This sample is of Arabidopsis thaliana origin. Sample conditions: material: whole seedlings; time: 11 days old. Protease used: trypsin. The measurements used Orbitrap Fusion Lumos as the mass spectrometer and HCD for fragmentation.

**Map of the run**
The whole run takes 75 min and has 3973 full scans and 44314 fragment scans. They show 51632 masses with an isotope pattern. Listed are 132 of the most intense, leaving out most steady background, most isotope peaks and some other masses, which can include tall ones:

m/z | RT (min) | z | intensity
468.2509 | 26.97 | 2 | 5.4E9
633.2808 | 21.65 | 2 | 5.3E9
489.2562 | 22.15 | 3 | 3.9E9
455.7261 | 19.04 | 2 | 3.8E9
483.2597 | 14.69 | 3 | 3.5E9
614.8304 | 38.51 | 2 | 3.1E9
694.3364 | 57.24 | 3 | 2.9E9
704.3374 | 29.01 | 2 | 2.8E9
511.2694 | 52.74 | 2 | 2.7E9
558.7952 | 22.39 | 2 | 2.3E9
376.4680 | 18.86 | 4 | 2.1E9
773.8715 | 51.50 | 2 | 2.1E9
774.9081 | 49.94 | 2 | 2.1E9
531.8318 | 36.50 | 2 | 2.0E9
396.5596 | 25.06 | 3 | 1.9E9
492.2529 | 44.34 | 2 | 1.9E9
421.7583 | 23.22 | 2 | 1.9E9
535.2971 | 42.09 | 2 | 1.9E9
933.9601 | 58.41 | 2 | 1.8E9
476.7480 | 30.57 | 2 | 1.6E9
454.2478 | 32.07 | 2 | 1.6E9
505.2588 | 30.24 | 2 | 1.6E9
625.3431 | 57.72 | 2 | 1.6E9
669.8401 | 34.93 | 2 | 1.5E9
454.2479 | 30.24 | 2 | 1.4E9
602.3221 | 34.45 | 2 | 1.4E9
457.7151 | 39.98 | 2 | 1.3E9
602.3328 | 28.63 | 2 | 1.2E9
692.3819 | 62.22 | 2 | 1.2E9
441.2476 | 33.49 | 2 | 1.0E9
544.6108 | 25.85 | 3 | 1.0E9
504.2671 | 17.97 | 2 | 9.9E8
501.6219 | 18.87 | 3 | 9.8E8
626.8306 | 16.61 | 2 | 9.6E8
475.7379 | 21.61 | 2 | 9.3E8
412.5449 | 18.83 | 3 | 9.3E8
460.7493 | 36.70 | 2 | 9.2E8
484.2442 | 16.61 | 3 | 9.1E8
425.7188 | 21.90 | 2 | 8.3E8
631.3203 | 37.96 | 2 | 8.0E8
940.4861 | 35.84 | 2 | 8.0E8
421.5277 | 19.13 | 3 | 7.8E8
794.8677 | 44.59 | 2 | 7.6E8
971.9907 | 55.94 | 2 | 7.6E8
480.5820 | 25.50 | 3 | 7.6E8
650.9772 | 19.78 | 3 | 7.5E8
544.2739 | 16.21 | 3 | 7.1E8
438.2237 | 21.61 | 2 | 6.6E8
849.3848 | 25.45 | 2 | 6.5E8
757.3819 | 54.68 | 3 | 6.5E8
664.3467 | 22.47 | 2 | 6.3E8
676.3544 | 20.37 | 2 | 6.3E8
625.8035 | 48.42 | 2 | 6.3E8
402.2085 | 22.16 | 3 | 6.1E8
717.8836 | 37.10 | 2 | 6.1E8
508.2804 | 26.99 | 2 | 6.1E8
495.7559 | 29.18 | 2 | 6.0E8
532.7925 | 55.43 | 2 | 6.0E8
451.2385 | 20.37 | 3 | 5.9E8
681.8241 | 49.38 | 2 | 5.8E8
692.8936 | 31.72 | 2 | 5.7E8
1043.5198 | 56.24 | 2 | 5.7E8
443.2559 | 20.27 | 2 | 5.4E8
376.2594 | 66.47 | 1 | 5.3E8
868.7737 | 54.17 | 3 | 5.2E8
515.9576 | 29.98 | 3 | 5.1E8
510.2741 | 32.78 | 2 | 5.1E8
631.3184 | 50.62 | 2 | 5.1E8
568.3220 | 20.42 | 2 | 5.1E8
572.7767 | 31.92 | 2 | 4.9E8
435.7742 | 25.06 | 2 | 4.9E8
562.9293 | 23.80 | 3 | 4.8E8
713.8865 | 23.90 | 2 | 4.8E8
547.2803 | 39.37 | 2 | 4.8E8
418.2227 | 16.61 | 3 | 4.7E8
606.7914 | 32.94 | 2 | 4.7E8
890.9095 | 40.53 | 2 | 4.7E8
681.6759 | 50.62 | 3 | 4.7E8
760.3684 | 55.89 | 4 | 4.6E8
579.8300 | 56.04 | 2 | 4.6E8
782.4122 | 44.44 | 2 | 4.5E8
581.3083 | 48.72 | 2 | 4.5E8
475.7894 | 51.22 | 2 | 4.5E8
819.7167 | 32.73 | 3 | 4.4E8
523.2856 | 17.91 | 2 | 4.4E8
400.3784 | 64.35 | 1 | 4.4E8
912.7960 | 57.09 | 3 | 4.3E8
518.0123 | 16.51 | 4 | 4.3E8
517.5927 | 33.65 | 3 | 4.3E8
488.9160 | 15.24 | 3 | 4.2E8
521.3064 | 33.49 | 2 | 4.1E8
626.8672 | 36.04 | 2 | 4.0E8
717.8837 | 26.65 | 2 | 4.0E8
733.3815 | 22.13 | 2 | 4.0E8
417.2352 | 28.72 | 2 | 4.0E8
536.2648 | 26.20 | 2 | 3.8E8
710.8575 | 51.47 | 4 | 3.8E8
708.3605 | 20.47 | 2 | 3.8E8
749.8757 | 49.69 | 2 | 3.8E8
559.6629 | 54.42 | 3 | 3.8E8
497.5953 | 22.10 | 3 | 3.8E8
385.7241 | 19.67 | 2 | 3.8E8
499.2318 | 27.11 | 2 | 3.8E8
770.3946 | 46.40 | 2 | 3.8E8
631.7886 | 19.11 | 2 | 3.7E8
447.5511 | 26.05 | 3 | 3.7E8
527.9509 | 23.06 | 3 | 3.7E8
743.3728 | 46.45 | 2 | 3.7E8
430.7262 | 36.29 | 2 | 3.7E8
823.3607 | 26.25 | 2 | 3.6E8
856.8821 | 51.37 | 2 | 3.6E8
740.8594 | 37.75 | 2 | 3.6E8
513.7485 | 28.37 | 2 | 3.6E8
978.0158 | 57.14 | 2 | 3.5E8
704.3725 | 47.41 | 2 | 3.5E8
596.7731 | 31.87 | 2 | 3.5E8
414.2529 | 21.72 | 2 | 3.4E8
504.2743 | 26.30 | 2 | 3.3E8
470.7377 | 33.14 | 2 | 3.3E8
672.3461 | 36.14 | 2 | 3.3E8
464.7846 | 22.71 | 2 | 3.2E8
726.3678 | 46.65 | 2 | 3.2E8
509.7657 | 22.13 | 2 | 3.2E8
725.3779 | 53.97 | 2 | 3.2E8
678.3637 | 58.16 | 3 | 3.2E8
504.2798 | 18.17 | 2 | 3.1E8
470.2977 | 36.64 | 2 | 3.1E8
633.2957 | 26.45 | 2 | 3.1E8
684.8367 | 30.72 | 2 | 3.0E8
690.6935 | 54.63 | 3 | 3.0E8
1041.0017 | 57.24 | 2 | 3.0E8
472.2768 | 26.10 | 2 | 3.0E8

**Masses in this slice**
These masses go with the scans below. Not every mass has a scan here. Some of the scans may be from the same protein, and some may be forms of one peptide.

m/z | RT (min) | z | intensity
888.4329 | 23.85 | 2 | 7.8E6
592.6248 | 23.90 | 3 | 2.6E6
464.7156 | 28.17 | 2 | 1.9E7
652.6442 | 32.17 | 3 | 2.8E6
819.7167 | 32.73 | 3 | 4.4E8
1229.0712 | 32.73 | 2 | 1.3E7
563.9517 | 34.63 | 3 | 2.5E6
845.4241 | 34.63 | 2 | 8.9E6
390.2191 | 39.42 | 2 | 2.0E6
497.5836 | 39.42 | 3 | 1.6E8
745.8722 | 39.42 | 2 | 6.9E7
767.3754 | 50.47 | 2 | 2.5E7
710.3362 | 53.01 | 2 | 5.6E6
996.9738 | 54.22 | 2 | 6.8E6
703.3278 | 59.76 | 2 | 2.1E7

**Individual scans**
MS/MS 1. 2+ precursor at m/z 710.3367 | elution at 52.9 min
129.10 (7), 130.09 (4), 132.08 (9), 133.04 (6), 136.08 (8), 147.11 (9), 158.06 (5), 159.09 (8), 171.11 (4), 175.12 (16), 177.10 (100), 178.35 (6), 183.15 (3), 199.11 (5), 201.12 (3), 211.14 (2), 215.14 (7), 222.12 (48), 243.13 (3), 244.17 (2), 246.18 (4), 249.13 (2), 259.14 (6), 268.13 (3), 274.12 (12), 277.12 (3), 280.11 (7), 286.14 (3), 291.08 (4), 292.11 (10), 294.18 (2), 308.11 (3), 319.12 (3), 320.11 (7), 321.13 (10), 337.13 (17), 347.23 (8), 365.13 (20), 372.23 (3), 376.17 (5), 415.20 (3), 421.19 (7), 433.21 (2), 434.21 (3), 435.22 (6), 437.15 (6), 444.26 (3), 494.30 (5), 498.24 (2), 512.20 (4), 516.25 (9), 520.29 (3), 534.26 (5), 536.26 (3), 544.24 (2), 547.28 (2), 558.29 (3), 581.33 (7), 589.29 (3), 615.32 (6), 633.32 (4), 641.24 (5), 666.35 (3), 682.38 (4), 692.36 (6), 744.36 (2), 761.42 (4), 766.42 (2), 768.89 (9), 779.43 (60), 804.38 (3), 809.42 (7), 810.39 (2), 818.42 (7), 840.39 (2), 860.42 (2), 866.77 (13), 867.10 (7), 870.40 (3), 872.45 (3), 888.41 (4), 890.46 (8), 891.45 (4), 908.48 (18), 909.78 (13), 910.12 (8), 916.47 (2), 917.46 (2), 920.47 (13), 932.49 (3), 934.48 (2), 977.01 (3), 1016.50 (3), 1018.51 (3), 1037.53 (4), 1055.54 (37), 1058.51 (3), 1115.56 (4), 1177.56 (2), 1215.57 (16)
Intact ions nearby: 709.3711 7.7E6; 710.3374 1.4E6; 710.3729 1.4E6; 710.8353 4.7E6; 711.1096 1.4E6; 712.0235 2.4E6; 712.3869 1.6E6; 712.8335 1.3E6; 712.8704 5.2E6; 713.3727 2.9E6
Identified fragments: 129.10 is y1-H2O, 130.09 is y1-NH3, 133.04 is imm. C(cam), 147.11 is y1, 171.11 is internal PT-CO, 177.10 is a1, 199.11 is internal PT, 201.12 is internal TV, 246.18 is y2, 249.13 is internal FT, 268.13 is internal PTS-H2O, 277.12 is internal FE, 280.11 is internal C[Carbamidomethyl]F-CO, 286.14 is internal PTS, 308.11 is internal C[Carbamidomethyl]F, 337.13 is a2, 347.23 is y3, 365.13 is b2, 433.21 is internal PTSF, 437.15 is internal C[Carbamidomethyl]FE, 494.30 is y4, 512.20 is b3, 534.26 is internal PTSFT, 581.33 is y5, 633.32 is internal PTSFTV, 641.24 is b4, 682.38 is y6, 761.42 is y7-H2O, 779.43 is y7, 890.46 is y8-H2O, 891.45 is y8-NH3, 908.48 is y8, 1037.53 is y9-H2O, 1055.54 is y9, 1215.57 is y10
Sequence: [Carbamidomethyl]-FC[Carbamidomethyl]FEPTSFTVK - 85%; alternatively something else - 15%
Protein: Oxygen-evolving enhancer protein 1-1, chloroplastic (PSBO1, P23321) (or a close relative)

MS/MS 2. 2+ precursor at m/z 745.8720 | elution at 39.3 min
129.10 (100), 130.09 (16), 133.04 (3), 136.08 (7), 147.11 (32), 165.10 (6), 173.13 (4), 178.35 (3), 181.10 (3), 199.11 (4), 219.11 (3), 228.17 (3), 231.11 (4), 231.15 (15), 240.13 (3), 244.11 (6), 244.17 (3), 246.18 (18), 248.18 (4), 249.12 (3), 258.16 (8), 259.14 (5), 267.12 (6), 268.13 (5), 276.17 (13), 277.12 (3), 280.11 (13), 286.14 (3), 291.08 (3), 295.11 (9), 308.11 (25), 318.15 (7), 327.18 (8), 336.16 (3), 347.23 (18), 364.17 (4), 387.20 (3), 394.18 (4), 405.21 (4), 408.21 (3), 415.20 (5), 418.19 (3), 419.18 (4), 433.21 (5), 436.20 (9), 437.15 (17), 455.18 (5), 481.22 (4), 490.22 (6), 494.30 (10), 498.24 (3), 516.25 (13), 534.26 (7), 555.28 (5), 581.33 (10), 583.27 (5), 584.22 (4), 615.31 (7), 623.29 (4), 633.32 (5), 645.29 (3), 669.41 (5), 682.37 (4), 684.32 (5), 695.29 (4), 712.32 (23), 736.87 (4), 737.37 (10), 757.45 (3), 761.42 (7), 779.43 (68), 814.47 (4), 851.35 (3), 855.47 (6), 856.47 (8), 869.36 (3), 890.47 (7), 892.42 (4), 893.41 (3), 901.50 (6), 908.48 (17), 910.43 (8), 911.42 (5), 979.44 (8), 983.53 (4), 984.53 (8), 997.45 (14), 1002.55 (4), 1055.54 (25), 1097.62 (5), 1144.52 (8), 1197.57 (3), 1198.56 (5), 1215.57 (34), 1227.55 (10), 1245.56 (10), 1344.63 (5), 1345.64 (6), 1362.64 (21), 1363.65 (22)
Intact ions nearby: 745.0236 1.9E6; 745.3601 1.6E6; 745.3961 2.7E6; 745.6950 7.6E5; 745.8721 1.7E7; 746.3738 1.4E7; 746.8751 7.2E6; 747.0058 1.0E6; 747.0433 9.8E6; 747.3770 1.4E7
Compared with scan 1, this peptide measures about 71.07 Da heavier. Recurring here: that scan's y3, y4, y5, y6, y7, y8, y9 and y10. Shifted by that mass: that scan's b2 to 436.20 (b3 here), b3 to 583.27 (b4 here), b4 to 712.32 (b5 here).
Identified fragments: 129.10 is y1-H2O, 130.09 is y1-NH3, 133.04 is imm. C(cam), 147.11 is y1, 181.10 is internal PT-H2O, 199.11 is internal PT, 228.17 is y2-H2O, 231.11 is internal FT-H2O, 246.18 is y2, 248.18 is a2, 249.12 is internal FT, 258.16 is b2-H2O, 259.14 is b2-NH3, 268.13 is internal PTS-H2O, 276.17 is b2, 277.12 is internal FE, 280.11 is internal FC[Carbamidomethyl]-CO, 286.14 is internal PTS, 308.11 is internal FC[Carbamidomethyl], 318.15 is internal TSF-H2O, 336.16 is internal TSF, 347.23 is y3, 408.21 is a3, 418.19 is b3-H2O, 433.21 is internal PTSF, 436.20 is b3, 437.15 is internal C[Carbamidomethyl]FE, 455.18 is internal FC[Carbamidomethyl]F, 490.22 is b8-H2O^2, 494.30 is y4, 534.26 is internal PTSFT, 555.28 is a4, 581.33 is y5, 583.27 is b4, 584.22 is internal FC[Carbamidomethyl]FE, 623.29 is b10^2, 633.32 is internal PTSFTV, 682.37 is y6, 684.32 is a5, 695.29 is b5-NH3, 712.32 is b5, 736.87 is precursor-H2O^2, 737.37 is precursor-NH3^2, 761.42 is y7-H2O, 779.43 is y7, 890.47 is y8-H2O, 908.48 is y8, 979.44 is b8-H2O, 997.45 is b8, 1055.54 is y9, 1144.52 is b9, 1197.57 is y10-H2O, 1198.56 is y10-NH3, 1215.57 is y10, 1227.55 is b10-H2O, 1245.56 is b10, 1344.63 is b11, 1345.64 is b11+i, 1362.64 is y11, 1363.65 is y11+i
Sequence: KFC[Carbamidomethyl]FEPTSFTVK - 99%
Protein: Oxygen-evolving enhancer protein 1-1, chloroplastic (PSBO1, P23321) (or a close relative)

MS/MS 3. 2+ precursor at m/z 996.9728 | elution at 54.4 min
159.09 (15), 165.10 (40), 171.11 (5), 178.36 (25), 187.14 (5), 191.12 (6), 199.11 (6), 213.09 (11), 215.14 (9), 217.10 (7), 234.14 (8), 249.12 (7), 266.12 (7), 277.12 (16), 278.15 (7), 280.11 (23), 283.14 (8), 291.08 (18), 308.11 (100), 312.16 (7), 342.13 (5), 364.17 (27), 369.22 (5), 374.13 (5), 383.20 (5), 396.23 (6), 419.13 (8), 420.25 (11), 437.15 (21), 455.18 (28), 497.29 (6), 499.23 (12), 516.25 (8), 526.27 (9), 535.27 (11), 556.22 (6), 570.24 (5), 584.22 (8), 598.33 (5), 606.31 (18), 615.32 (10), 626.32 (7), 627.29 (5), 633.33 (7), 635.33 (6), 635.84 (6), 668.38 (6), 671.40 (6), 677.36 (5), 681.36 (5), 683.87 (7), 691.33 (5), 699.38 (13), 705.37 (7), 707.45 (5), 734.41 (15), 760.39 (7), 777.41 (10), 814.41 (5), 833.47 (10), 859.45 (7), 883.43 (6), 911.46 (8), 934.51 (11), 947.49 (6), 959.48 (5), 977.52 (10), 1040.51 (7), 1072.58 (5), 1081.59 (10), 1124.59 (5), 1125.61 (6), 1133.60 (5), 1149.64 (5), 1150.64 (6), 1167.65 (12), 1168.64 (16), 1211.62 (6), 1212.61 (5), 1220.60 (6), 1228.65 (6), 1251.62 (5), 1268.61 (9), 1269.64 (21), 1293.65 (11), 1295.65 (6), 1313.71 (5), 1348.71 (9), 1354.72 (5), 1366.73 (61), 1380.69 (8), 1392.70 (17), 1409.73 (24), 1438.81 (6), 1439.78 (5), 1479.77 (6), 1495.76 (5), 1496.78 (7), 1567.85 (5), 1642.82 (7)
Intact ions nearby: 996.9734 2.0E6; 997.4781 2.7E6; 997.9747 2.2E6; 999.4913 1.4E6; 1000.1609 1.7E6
Identified fragments: no ion series assigned
Sequence: no confident match

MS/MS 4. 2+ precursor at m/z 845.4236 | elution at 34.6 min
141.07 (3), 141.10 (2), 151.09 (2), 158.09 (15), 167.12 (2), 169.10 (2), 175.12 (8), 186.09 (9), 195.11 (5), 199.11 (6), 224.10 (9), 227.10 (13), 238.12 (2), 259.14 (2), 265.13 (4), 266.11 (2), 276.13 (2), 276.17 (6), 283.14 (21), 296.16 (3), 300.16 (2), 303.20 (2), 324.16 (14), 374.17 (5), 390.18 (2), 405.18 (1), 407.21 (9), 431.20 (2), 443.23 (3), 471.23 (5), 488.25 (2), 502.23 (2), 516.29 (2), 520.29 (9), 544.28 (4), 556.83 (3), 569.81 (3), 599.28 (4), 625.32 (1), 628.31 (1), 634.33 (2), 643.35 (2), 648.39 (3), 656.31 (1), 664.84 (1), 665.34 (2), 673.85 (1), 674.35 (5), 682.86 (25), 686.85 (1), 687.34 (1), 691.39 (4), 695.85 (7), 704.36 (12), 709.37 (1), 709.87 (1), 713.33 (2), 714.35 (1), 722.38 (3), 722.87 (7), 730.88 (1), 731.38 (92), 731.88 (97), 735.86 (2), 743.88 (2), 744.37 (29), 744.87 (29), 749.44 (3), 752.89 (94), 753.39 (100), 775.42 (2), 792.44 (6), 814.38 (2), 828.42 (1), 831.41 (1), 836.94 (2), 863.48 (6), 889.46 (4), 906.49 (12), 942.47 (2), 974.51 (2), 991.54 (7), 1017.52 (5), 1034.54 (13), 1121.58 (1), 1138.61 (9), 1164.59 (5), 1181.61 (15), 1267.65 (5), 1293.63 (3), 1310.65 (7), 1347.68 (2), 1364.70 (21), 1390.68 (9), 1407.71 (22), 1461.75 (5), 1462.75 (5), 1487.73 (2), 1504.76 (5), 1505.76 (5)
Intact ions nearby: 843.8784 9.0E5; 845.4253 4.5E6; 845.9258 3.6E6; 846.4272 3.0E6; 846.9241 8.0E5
Identified fragments: 158.09 is a2, 175.12 is y1, 186.09 is b2, 259.14 is y2-NH3, 265.13 is b3-H2O, 266.11 is b3-NH3, 276.17 is y2, 283.14 is b3, 324.16 is internal PPE, 374.17 is internal PEF, 390.18 is y3-NH3, 405.18 is internal EFQ, 407.21 is y3, 471.23 is internal PPEF, 502.23 is internal PEFQ, 520.29 is y4, 599.28 is internal PPEFQ, 628.31 is a6, 656.31 is b6, 691.39 is y5, 695.85 is y11-NH3^2, 704.36 is y11^2, 743.88 is y12-H2O^2, 744.37 is y12-NH3^2, 744.87 is y12-NH3^2+i, 752.89 is y12^2, 753.39 is y12^2+i, 775.42 is y6-NH3, 792.44 is y6, 889.46 is y7-NH3, 906.49 is y7, 1017.52 is y8-NH3, 1034.54 is y8, 1164.59 is y9-NH3, 1181.61 is y9, 1293.63 is y10-NH3, 1310.65 is y10, 1390.68 is y11-NH3, 1407.71 is y11, 1487.73 is y12-NH3, 1504.76 is y12, 1505.76 is y12+i
Sequence: NAPPEFQNTK[Carbamyl]LMTR - 90%
Protein: Oxygen-evolving enhancer protein 1-1, chloroplastic (PSBO1, P23321)

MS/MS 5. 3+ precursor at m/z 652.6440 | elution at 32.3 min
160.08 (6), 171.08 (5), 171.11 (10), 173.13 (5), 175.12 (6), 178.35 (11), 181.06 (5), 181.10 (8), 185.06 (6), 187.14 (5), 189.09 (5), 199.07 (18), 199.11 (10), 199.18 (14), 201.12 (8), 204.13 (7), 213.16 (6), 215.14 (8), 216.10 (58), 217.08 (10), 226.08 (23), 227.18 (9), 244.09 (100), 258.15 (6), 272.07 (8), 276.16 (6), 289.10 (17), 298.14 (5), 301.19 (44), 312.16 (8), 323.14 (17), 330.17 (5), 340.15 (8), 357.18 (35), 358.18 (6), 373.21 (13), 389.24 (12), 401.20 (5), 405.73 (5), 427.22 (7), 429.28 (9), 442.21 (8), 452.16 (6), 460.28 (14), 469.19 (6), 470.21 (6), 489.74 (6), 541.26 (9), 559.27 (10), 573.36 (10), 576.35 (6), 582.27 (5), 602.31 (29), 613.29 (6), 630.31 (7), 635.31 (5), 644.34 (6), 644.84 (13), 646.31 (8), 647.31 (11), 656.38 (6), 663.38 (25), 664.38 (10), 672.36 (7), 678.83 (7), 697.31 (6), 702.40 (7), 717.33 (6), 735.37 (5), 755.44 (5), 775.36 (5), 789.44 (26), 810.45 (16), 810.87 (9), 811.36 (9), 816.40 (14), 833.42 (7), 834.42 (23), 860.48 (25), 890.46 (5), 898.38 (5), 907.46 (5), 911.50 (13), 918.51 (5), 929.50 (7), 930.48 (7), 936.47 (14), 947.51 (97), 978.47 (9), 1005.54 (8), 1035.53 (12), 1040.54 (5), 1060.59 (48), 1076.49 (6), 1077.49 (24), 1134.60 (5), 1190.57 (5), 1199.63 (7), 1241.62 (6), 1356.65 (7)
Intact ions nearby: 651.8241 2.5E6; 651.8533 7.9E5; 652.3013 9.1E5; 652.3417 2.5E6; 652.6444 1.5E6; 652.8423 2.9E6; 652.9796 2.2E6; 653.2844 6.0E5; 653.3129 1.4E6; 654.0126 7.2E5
Identified fragments: 204.13 is y2, 272.07 is b2-NH3, 289.10 is b2, 301.19 is y3, 405.73 is y7^2, 429.28 is y4, 576.35 is y5, 582.27 is b5-H2O, 663.38 is y6, 678.83 is y13^2, 697.31 is b6-H2O, 735.37 is y14^2, 810.45 is y7, 834.42 is y16^2, 898.38 is b9-H2O, 911.50 is y8, 978.47 is precursor^2, 1040.54 is y9, 1241.62 is y12, 1356.65 is y13
Sequence: QC[Carbamidomethyl]PTIDGGSETFSFKPGK - 99%
Protein: Oxygen-evolving enhancer protein 1-1, chloroplastic (PSBO1, P23321)

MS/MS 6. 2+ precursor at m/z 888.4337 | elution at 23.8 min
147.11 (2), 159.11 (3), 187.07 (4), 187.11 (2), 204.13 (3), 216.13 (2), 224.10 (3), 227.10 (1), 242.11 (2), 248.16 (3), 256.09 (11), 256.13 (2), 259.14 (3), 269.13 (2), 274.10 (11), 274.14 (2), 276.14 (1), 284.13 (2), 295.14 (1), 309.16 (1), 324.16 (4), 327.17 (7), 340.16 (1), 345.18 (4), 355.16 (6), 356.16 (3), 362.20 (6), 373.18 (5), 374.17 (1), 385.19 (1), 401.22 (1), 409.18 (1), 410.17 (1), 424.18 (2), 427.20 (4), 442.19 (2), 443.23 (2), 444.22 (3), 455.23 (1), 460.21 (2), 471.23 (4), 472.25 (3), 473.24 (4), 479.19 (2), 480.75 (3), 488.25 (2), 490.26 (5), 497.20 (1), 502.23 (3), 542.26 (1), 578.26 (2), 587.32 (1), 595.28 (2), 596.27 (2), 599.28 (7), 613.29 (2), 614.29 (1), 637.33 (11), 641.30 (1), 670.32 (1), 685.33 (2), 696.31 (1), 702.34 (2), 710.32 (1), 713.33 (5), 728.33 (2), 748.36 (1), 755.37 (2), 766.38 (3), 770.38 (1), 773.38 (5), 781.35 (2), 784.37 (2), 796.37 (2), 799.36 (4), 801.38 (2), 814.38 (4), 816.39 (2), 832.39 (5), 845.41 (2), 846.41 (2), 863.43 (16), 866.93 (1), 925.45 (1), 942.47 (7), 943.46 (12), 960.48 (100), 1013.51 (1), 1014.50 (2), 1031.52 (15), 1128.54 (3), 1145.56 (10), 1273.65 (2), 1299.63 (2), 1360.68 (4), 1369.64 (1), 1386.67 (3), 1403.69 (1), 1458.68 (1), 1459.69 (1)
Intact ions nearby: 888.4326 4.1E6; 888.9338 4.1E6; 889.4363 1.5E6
Identified fragments: 147.11 is y1, 159.11 is internal SV-CO, 187.07 is b2, 187.11 is internal SV, 227.10 is internal PE, 248.16 is y2, 256.09 is b3-H2O, 256.13 is internal SVS-H2O, 259.14 is internal SK[Carbamyl], 274.10 is b3, 274.14 is internal SVS, 276.14 is internal FQ, 324.16 is internal PPE, 345.18 is y3-NH3, 355.16 is b4-H2O, 356.16 is internal PEF-H2O, 362.20 is y3, 374.17 is internal PEF, 442.19 is b5-H2O, 444.22 is internal SK[Carbamyl]NA, 460.21 is b5, 471.23 is internal PPEF, 472.25 is y4-H2O, 473.24 is y4-NH3, 480.75 is y8^2, 490.26 is y4, 502.23 is internal PEFQ, 599.28 is internal PPEFQ, 613.29 is b6-H2O, 637.33 is y5, 713.33 is internal PPEFQN, 748.36 is y6-H2O, 766.38 is y6, 799.36 is b8-NH3, 816.39 is b8, 845.41 is y7-H2O, 846.41 is y7-NH3, 863.43 is y7, 942.47 is y8-H2O, 943.46 is y8-NH3, 960.48 is y8, 1013.51 is y9-H2O, 1014.50 is y9-NH3, 1031.52 is y9, 1128.54 is y10-NH3, 1145.56 is y10, 1299.63 is y11-NH3, 1386.67 is y12-NH3, 1403.69 is y12
Sequence: ADSVSK[Carbamyl]NAPPEFQNTK - 90%
Protein: Oxygen-evolving enhancer protein 1-1, chloroplastic (PSBO1, P23321)

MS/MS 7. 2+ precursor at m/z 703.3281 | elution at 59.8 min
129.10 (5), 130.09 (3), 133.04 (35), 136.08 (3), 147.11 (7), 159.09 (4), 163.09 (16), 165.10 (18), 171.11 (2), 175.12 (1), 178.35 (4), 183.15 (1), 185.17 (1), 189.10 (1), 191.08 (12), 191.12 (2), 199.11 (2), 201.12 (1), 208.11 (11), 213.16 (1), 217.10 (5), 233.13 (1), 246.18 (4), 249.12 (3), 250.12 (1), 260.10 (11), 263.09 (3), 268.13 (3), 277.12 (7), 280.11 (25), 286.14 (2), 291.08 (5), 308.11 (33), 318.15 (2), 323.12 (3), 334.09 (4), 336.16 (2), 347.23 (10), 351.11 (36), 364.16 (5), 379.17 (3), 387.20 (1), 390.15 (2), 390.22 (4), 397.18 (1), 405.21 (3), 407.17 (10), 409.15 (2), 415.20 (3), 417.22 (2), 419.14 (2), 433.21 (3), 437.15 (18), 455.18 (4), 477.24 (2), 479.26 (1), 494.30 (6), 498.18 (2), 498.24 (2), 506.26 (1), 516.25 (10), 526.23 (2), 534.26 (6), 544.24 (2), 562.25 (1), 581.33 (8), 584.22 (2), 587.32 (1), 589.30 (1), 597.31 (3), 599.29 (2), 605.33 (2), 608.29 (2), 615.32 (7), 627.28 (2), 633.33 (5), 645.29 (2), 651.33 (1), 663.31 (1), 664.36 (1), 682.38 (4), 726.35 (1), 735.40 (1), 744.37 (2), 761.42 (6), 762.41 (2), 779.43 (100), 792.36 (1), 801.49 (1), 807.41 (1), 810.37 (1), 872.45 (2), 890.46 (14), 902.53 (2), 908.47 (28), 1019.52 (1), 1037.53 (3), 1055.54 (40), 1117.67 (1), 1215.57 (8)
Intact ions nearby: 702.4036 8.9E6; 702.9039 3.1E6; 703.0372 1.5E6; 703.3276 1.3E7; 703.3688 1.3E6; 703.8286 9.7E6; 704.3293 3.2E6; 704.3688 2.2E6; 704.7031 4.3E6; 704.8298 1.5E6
Relative to scan 1, this peptide measures about 14.02 Da lighter. Recurring here: that scan's y3, y4, y5, y6, y7, y8, y9 and y10. Moved by the same mass: scan 1's b2 to 351.11, b3 to 498.18.
Identified fragments: 129.10 is y1-H2O, 130.09 is y1-NH3, 133.04 is imm. C(cam), 147.11 is y1, 163.09 is a1, 171.11 is internal PT-CO, 191.08 is b1, 199.11 is internal PT, 201.12 is internal TV, 246.18 is y2, 249.12 is internal FT, 268.13 is internal PTS-H2O, 277.12 is internal FE, 280.11 is internal C[Carbamidomethyl]F-CO, 286.14 is internal PTS, 308.11 is internal C[Carbamidomethyl]F, 318.15 is internal TSF-H2O, 323.12 is a2, 336.16 is internal TSF, 347.23 is y3, 351.11 is b2, 390.22 is y7^2, 419.14 is internal C[Carbamidomethyl]FE-H2O, 433.21 is internal PTSF, 437.15 is internal C[Carbamidomethyl]FE, 494.30 is y4, 498.18 is b3, 534.26 is internal PTSFT, 581.33 is y5, 599.29 is y10-H2O^2, 608.29 is y10^2, 633.33 is internal PTSFTV, 664.36 is y6-H2O, 682.38 is y6, 761.42 is y7-H2O, 762.41 is y7-NH3, 779.43 is y7, 890.46 is y8-H2O, 908.47 is y8, 1037.53 is y9-H2O, 1055.54 is y9, 1215.57 is y10
Sequence: [Carbamyl]-FC[Carbamidomethyl]FEPTSFTVK - 85%; alternatively something else - 15%
Protein: Oxygen-evolving enhancer protein 1-1, chloroplastic (PSBO1, P23321) (or a close relative)

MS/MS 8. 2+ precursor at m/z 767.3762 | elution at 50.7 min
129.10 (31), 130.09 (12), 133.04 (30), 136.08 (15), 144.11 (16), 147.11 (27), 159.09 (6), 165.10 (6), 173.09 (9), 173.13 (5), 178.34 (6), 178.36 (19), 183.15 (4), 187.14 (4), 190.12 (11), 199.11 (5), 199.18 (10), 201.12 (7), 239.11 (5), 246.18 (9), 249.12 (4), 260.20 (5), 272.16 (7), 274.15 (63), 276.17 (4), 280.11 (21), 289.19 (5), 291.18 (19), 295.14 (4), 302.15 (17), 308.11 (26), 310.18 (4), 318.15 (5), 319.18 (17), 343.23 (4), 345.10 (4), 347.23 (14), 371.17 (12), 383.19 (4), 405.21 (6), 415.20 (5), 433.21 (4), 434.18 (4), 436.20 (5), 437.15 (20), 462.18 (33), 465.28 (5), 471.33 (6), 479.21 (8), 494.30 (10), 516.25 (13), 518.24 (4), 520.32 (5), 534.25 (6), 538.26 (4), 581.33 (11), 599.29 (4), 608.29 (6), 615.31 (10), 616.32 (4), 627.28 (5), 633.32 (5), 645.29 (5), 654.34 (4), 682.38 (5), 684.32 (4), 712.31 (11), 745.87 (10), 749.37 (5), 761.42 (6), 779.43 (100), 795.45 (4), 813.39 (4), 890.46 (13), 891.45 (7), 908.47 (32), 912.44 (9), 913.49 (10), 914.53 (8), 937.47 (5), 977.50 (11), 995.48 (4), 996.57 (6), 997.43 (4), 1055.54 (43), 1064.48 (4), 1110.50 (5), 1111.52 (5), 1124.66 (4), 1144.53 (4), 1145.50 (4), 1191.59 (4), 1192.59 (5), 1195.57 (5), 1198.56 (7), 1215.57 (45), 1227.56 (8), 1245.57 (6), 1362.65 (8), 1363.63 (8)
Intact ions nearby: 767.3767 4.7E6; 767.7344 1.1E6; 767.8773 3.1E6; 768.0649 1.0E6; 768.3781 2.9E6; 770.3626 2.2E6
Compared with scan 2, this peptide measures about 43.01 Da heavier. Shared peaks include scan 2's y4, y5, y6, y7, y8, y9, y10 and y11. Moved by the same mass: that scan's b2 to 319.18, b3 to 479.21.
Identified fragments: 129.10 is y1-H2O, 130.09 is y1-NH3, 133.04 is imm. C(cam), 144.11 is a1, 147.11 is y1, 173.13 is internal TV-CO, 199.11 is internal PT, 201.12 is internal TV, 246.18 is y2, 249.12 is internal FT, 280.11 is internal FC[Carbamidomethyl]-CO, 291.18 is a2, 302.15 is b2-NH3, 308.11 is internal FC[Carbamidomethyl], 319.18 is b2, 347.23 is y3, 433.21 is internal PTSF, 437.15 is internal C[Carbamidomethyl]FE, 462.18 is b3-NH3, 479.21 is b3, 494.30 is y4, 534.25 is internal PTSFT, 581.33 is y5, 608.29 is y10^2, 682.38 is y6, 761.42 is y7-H2O, 779.43 is y7, 890.46 is y8-H2O, 891.45 is y8-NH3, 908.47 is y8, 1055.54 is y9, 1198.56 is y10-NH3, 1215.57 is y10, 1362.65 is y11
Sequence: K[Carbamyl]FC[Carbamidomethyl]FEPTSFTVK - 90%
Protein: Oxygen-evolving enhancer protein 1-1, chloroplastic (PSBO1, P23321) (or a close relative)

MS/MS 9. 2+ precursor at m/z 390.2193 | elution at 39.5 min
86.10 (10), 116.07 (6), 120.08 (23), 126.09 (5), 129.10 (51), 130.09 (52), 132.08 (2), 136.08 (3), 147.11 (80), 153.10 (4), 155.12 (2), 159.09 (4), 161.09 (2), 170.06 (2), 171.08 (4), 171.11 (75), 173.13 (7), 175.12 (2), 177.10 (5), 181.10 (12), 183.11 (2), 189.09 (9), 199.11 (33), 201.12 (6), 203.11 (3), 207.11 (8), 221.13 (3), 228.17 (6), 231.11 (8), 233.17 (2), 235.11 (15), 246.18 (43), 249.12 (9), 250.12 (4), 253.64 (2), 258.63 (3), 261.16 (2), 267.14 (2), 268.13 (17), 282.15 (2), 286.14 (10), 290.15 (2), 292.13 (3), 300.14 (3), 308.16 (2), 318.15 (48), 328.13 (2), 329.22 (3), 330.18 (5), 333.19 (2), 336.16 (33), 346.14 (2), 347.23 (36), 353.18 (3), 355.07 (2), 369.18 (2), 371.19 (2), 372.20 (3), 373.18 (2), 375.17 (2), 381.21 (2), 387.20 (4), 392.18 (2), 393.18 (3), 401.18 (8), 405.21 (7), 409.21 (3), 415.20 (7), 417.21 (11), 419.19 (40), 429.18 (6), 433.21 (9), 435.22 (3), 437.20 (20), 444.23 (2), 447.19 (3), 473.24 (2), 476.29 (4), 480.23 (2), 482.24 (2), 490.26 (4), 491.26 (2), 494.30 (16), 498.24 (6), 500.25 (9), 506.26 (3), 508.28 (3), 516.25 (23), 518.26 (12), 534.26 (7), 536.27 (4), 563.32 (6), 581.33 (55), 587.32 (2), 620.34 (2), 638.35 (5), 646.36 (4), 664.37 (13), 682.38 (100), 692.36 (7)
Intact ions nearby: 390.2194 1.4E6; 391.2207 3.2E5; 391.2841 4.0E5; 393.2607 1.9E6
Compared with scan 1, the neutral mass is about 640.23 Da lighter. The peaks in common include that scan's y1, y2, y3, y4, y5 and y6.
Identified fragments: 120.08 is imm. F, 129.10 is y1-H2O, 130.09 is y1-NH3, 147.11 is y1, 161.09 is internal TS-CO, 171.08 is internal TS-H2O, 171.11 is a2, 173.13 is internal TV-CO, 181.10 is b2-H2O, 183.11 is internal TV-H2O, 189.09 is internal TS, 199.11 is b2, 201.12 is internal TV, 207.11 is internal SF-CO, 221.13 is internal FT-CO, 228.17 is y2-H2O, 231.11 is internal FT-H2O, 235.11 is internal SF, 246.18 is y2, 249.12 is internal FT, 268.13 is b3-H2O, 286.14 is b3, 318.15 is internal TSF-H2O, 329.22 is y3-H2O, 336.16 is internal TSF, 347.23 is y3, 381.21 is precursor-H2O^2, 405.21 is a4, 415.20 is b4-H2O, 433.21 is b4, 435.22 is internal SFTV, 437.20 is internal TSFT, 476.29 is y4-H2O, 494.30 is y4, 506.26 is a5, 516.25 is b5-H2O, 534.26 is b5, 563.32 is y5-H2O, 581.33 is y5, 664.37 is y6-H2O, 682.38 is y6
Sequence: PTSFTVK - 99%
Protein: Oxygen-evolving enhancer protein 1-1, chloroplastic (PSBO1, P23321) (or a close relative)

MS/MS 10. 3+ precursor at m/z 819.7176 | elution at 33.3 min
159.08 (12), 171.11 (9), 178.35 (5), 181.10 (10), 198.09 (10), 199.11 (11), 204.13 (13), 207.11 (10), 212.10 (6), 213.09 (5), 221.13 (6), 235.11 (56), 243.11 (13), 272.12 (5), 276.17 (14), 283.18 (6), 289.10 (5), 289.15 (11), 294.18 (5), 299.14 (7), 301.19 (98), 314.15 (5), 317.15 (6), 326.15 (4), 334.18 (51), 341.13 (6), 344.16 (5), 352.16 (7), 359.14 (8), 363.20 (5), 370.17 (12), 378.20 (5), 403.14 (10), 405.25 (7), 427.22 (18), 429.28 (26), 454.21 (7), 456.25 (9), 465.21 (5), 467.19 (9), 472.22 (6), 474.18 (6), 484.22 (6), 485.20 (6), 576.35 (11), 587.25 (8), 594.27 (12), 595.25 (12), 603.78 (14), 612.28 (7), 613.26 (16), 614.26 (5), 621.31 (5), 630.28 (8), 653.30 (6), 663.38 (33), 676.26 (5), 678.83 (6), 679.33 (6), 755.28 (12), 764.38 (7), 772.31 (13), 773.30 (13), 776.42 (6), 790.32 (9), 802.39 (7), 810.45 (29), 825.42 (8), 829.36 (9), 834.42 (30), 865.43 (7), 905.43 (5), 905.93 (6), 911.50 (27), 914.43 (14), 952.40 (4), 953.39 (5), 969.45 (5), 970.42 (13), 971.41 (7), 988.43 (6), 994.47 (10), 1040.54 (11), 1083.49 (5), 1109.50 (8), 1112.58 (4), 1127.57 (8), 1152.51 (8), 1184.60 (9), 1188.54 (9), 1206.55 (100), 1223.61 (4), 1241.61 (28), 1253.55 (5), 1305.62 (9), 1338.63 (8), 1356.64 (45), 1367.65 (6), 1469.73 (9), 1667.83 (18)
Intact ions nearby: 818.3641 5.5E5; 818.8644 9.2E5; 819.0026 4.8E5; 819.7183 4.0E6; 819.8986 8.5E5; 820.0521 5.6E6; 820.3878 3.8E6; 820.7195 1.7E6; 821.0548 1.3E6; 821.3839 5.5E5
Against scan 5, this peptide measures about 501.22 Da heavier. Recurring here: scan 5's y6, y7, y8, y9, y12, y13, y13^2 and y16^2. Moved by the same mass: scan 5's b2 to 790.32 (b8 here).
Identified fragments: 159.08 is b2, 171.11 is internal PT-CO, 181.10 is internal PT-H2O, 198.09 is b3-H2O, 199.11 is internal PT, 204.13 is y2, 243.11 is internal NQ, 276.17 is internal FK, 283.18 is y3-H2O, 289.10 is internal QC[Carbamidomethyl], 299.14 is b4-H2O, 301.19 is y3, 314.15 is internal ANQ, 317.15 is b4, 341.13 is internal C[Carbamidomethyl]PT-H2O, 344.16 is internal GTAN, 359.14 is internal C[Carbamidomethyl]PT, 363.20 is internal SFK, 370.17 is b5-H2O, 403.14 is internal NQC[Carbamidomethyl], 427.22 is internal PTID, 429.28 is y4, 456.25 is y8^2, 474.18 is internal ANQC[Carbamidomethyl], 485.20 is b6-NH3, 576.35 is y5, 612.28 is b7-H2O, 613.26 is b7-NH3, 621.31 is y12^2, 630.28 is b7, 663.38 is y6, 678.83 is y13^2, 679.33 is y13^2+i, 772.31 is b8-H2O, 773.30 is b8-NH3, 790.32 is b8, 810.45 is y7, 825.42 is y16-H2O^2, 834.42 is y16^2, 905.43 is y17-H2O^2, 905.93 is y17-NH3^2, 911.50 is y8, 914.43 is y17^2, 969.45 is y18-H2O^2, 988.43 is b10, 1040.54 is y9, 1083.49 is b11-H2O, 1127.57 is y10, 1184.60 is y11, 1223.61 is y12-H2O, 1241.61 is y12, 1338.63 is y13-H2O, 1356.64 is y13, 1469.73 is y14, 1667.83 is y16
Sequence: GTGTANQC[Carbamidomethyl]PTIDGGSETFSFKPGK - 99%
Protein: Oxygen-evolving enhancer protein 1-1, chloroplastic (PSBO1, P23321)
Likely also present: YAVVPDETGLTDGSSK (2+, m/z 819.90): 235.11 is b2, 334.18 is b3, 378.20 is y4, 594.27 is y6, 764.38 is y8, 865.43 is y9, 994.47 is y10, 1109.50 is y11, 1206.55 is y12, 1305.62 is y13

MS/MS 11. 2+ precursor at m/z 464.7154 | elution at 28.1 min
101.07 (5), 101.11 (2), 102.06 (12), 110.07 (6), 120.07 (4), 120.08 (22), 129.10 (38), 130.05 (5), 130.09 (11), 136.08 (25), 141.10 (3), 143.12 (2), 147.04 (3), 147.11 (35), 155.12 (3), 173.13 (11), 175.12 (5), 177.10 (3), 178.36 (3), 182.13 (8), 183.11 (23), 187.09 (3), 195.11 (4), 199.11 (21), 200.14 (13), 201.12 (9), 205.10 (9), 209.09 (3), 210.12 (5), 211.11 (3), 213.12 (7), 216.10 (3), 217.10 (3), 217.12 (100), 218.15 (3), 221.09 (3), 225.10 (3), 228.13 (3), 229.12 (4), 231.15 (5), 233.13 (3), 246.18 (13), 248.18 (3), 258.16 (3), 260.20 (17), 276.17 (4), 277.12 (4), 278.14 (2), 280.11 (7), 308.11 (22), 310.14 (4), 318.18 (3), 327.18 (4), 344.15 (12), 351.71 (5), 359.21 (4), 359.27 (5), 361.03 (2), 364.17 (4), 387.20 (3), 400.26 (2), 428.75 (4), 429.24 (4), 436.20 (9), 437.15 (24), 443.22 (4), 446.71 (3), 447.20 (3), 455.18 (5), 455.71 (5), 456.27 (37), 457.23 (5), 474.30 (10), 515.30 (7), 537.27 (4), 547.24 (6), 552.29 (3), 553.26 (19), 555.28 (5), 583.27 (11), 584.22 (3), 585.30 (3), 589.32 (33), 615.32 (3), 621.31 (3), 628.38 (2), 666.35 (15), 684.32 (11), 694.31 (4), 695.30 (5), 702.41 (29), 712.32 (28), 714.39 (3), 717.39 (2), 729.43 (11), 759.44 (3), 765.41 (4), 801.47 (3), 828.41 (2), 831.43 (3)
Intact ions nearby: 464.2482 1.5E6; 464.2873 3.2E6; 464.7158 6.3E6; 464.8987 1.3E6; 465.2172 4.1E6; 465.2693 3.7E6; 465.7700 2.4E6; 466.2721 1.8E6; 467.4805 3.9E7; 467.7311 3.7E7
Against scan 2, the neutral mass is about 562.31 Da lighter. Recurring here: scan 2's b2, b3, b4 and b5. Moved by the same mass: that scan's y6 to 120.07 (y1 here), y7 to 217.12 (y2 here).
Identified fragments: 101.11 is a1, 102.06 is y1-H2O, 120.07 is y1, 120.08 is imm. F, 199.11 is y2-H2O, 217.12 is y2, 248.18 is a2, 258.16 is b2-H2O, 276.17 is b2, 436.20 is b3, 437.15 is internal C[Carbamidomethyl]FE, 455.18 is internal FC[Carbamidomethyl]F, 455.71 is precursor-H2O^2, 555.28 is a4, 583.27 is b4, 584.22 is internal FC[Carbamidomethyl]FE, 684.32 is a5, 694.31 is b5-H2O, 712.32 is b5
Sequence: KFC[Carbamidomethyl]FEPT - 95%
Protein: Oxygen-evolving enhancer protein 1-1, chloroplastic (PSBO1, P23321) (or a close relative)

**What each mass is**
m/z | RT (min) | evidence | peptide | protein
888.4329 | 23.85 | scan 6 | ADSVSK[Carbamyl]NAPPEFQNTK | PSBO1
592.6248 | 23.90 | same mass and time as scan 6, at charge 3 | ADSVSK[Carbamyl]NAPPEFQNTK | PSBO1
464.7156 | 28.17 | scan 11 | KFC[Carbamidomethyl]FEPT | PSBO1 (or a close relative)
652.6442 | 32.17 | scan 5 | QC[Carbamidomethyl]PTIDGGSETFSFKPGK | PSBO1
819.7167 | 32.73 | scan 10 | GTGTANQC[Carbamidomethyl]PTIDGGSETFSFKPGK | PSBO1
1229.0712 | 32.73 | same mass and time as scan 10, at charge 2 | GTGTANQC[Carbamidomethyl]PTIDGGSETFSFKPGK | PSBO1
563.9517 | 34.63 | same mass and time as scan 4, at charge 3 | NAPPEFQNTK[Carbamyl]LMTR | PSBO1
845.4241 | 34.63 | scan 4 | NAPPEFQNTK[Carbamyl]LMTR | PSBO1
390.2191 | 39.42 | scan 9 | PTSFTVK | PSBO1 (or a close relative)
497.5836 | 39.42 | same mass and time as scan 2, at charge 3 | KFC[Carbamidomethyl]FEPTSFTVK | PSBO1 (or a close relative)
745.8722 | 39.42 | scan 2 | KFC[Carbamidomethyl]FEPTSFTVK | PSBO1 (or a close relative)
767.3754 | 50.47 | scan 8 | K[Carbamyl]FC[Carbamidomethyl]FEPTSFTVK | PSBO1 (or a close relative)
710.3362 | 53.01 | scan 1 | [Carbamidomethyl]-FC[Carbamidomethyl]FEPTSFTVK | PSBO1 (or a close relative)
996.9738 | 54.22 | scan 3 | unassigned | -
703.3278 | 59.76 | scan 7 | [Carbamyl]-FC[Carbamidomethyl]FEPTSFTVK | PSBO1 (or a close relative)

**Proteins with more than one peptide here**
- Scans 1, 2, 4, 5, 6, 7, 8, 9, 10 and 11: 8 peptides of Oxygen-evolving enhancer protein 1-1, chloroplastic (PSBO1, P23321). These scans cover residues 107-130 and 135-166 of its 332 residues. 4 of the peptides could also come from a close relative.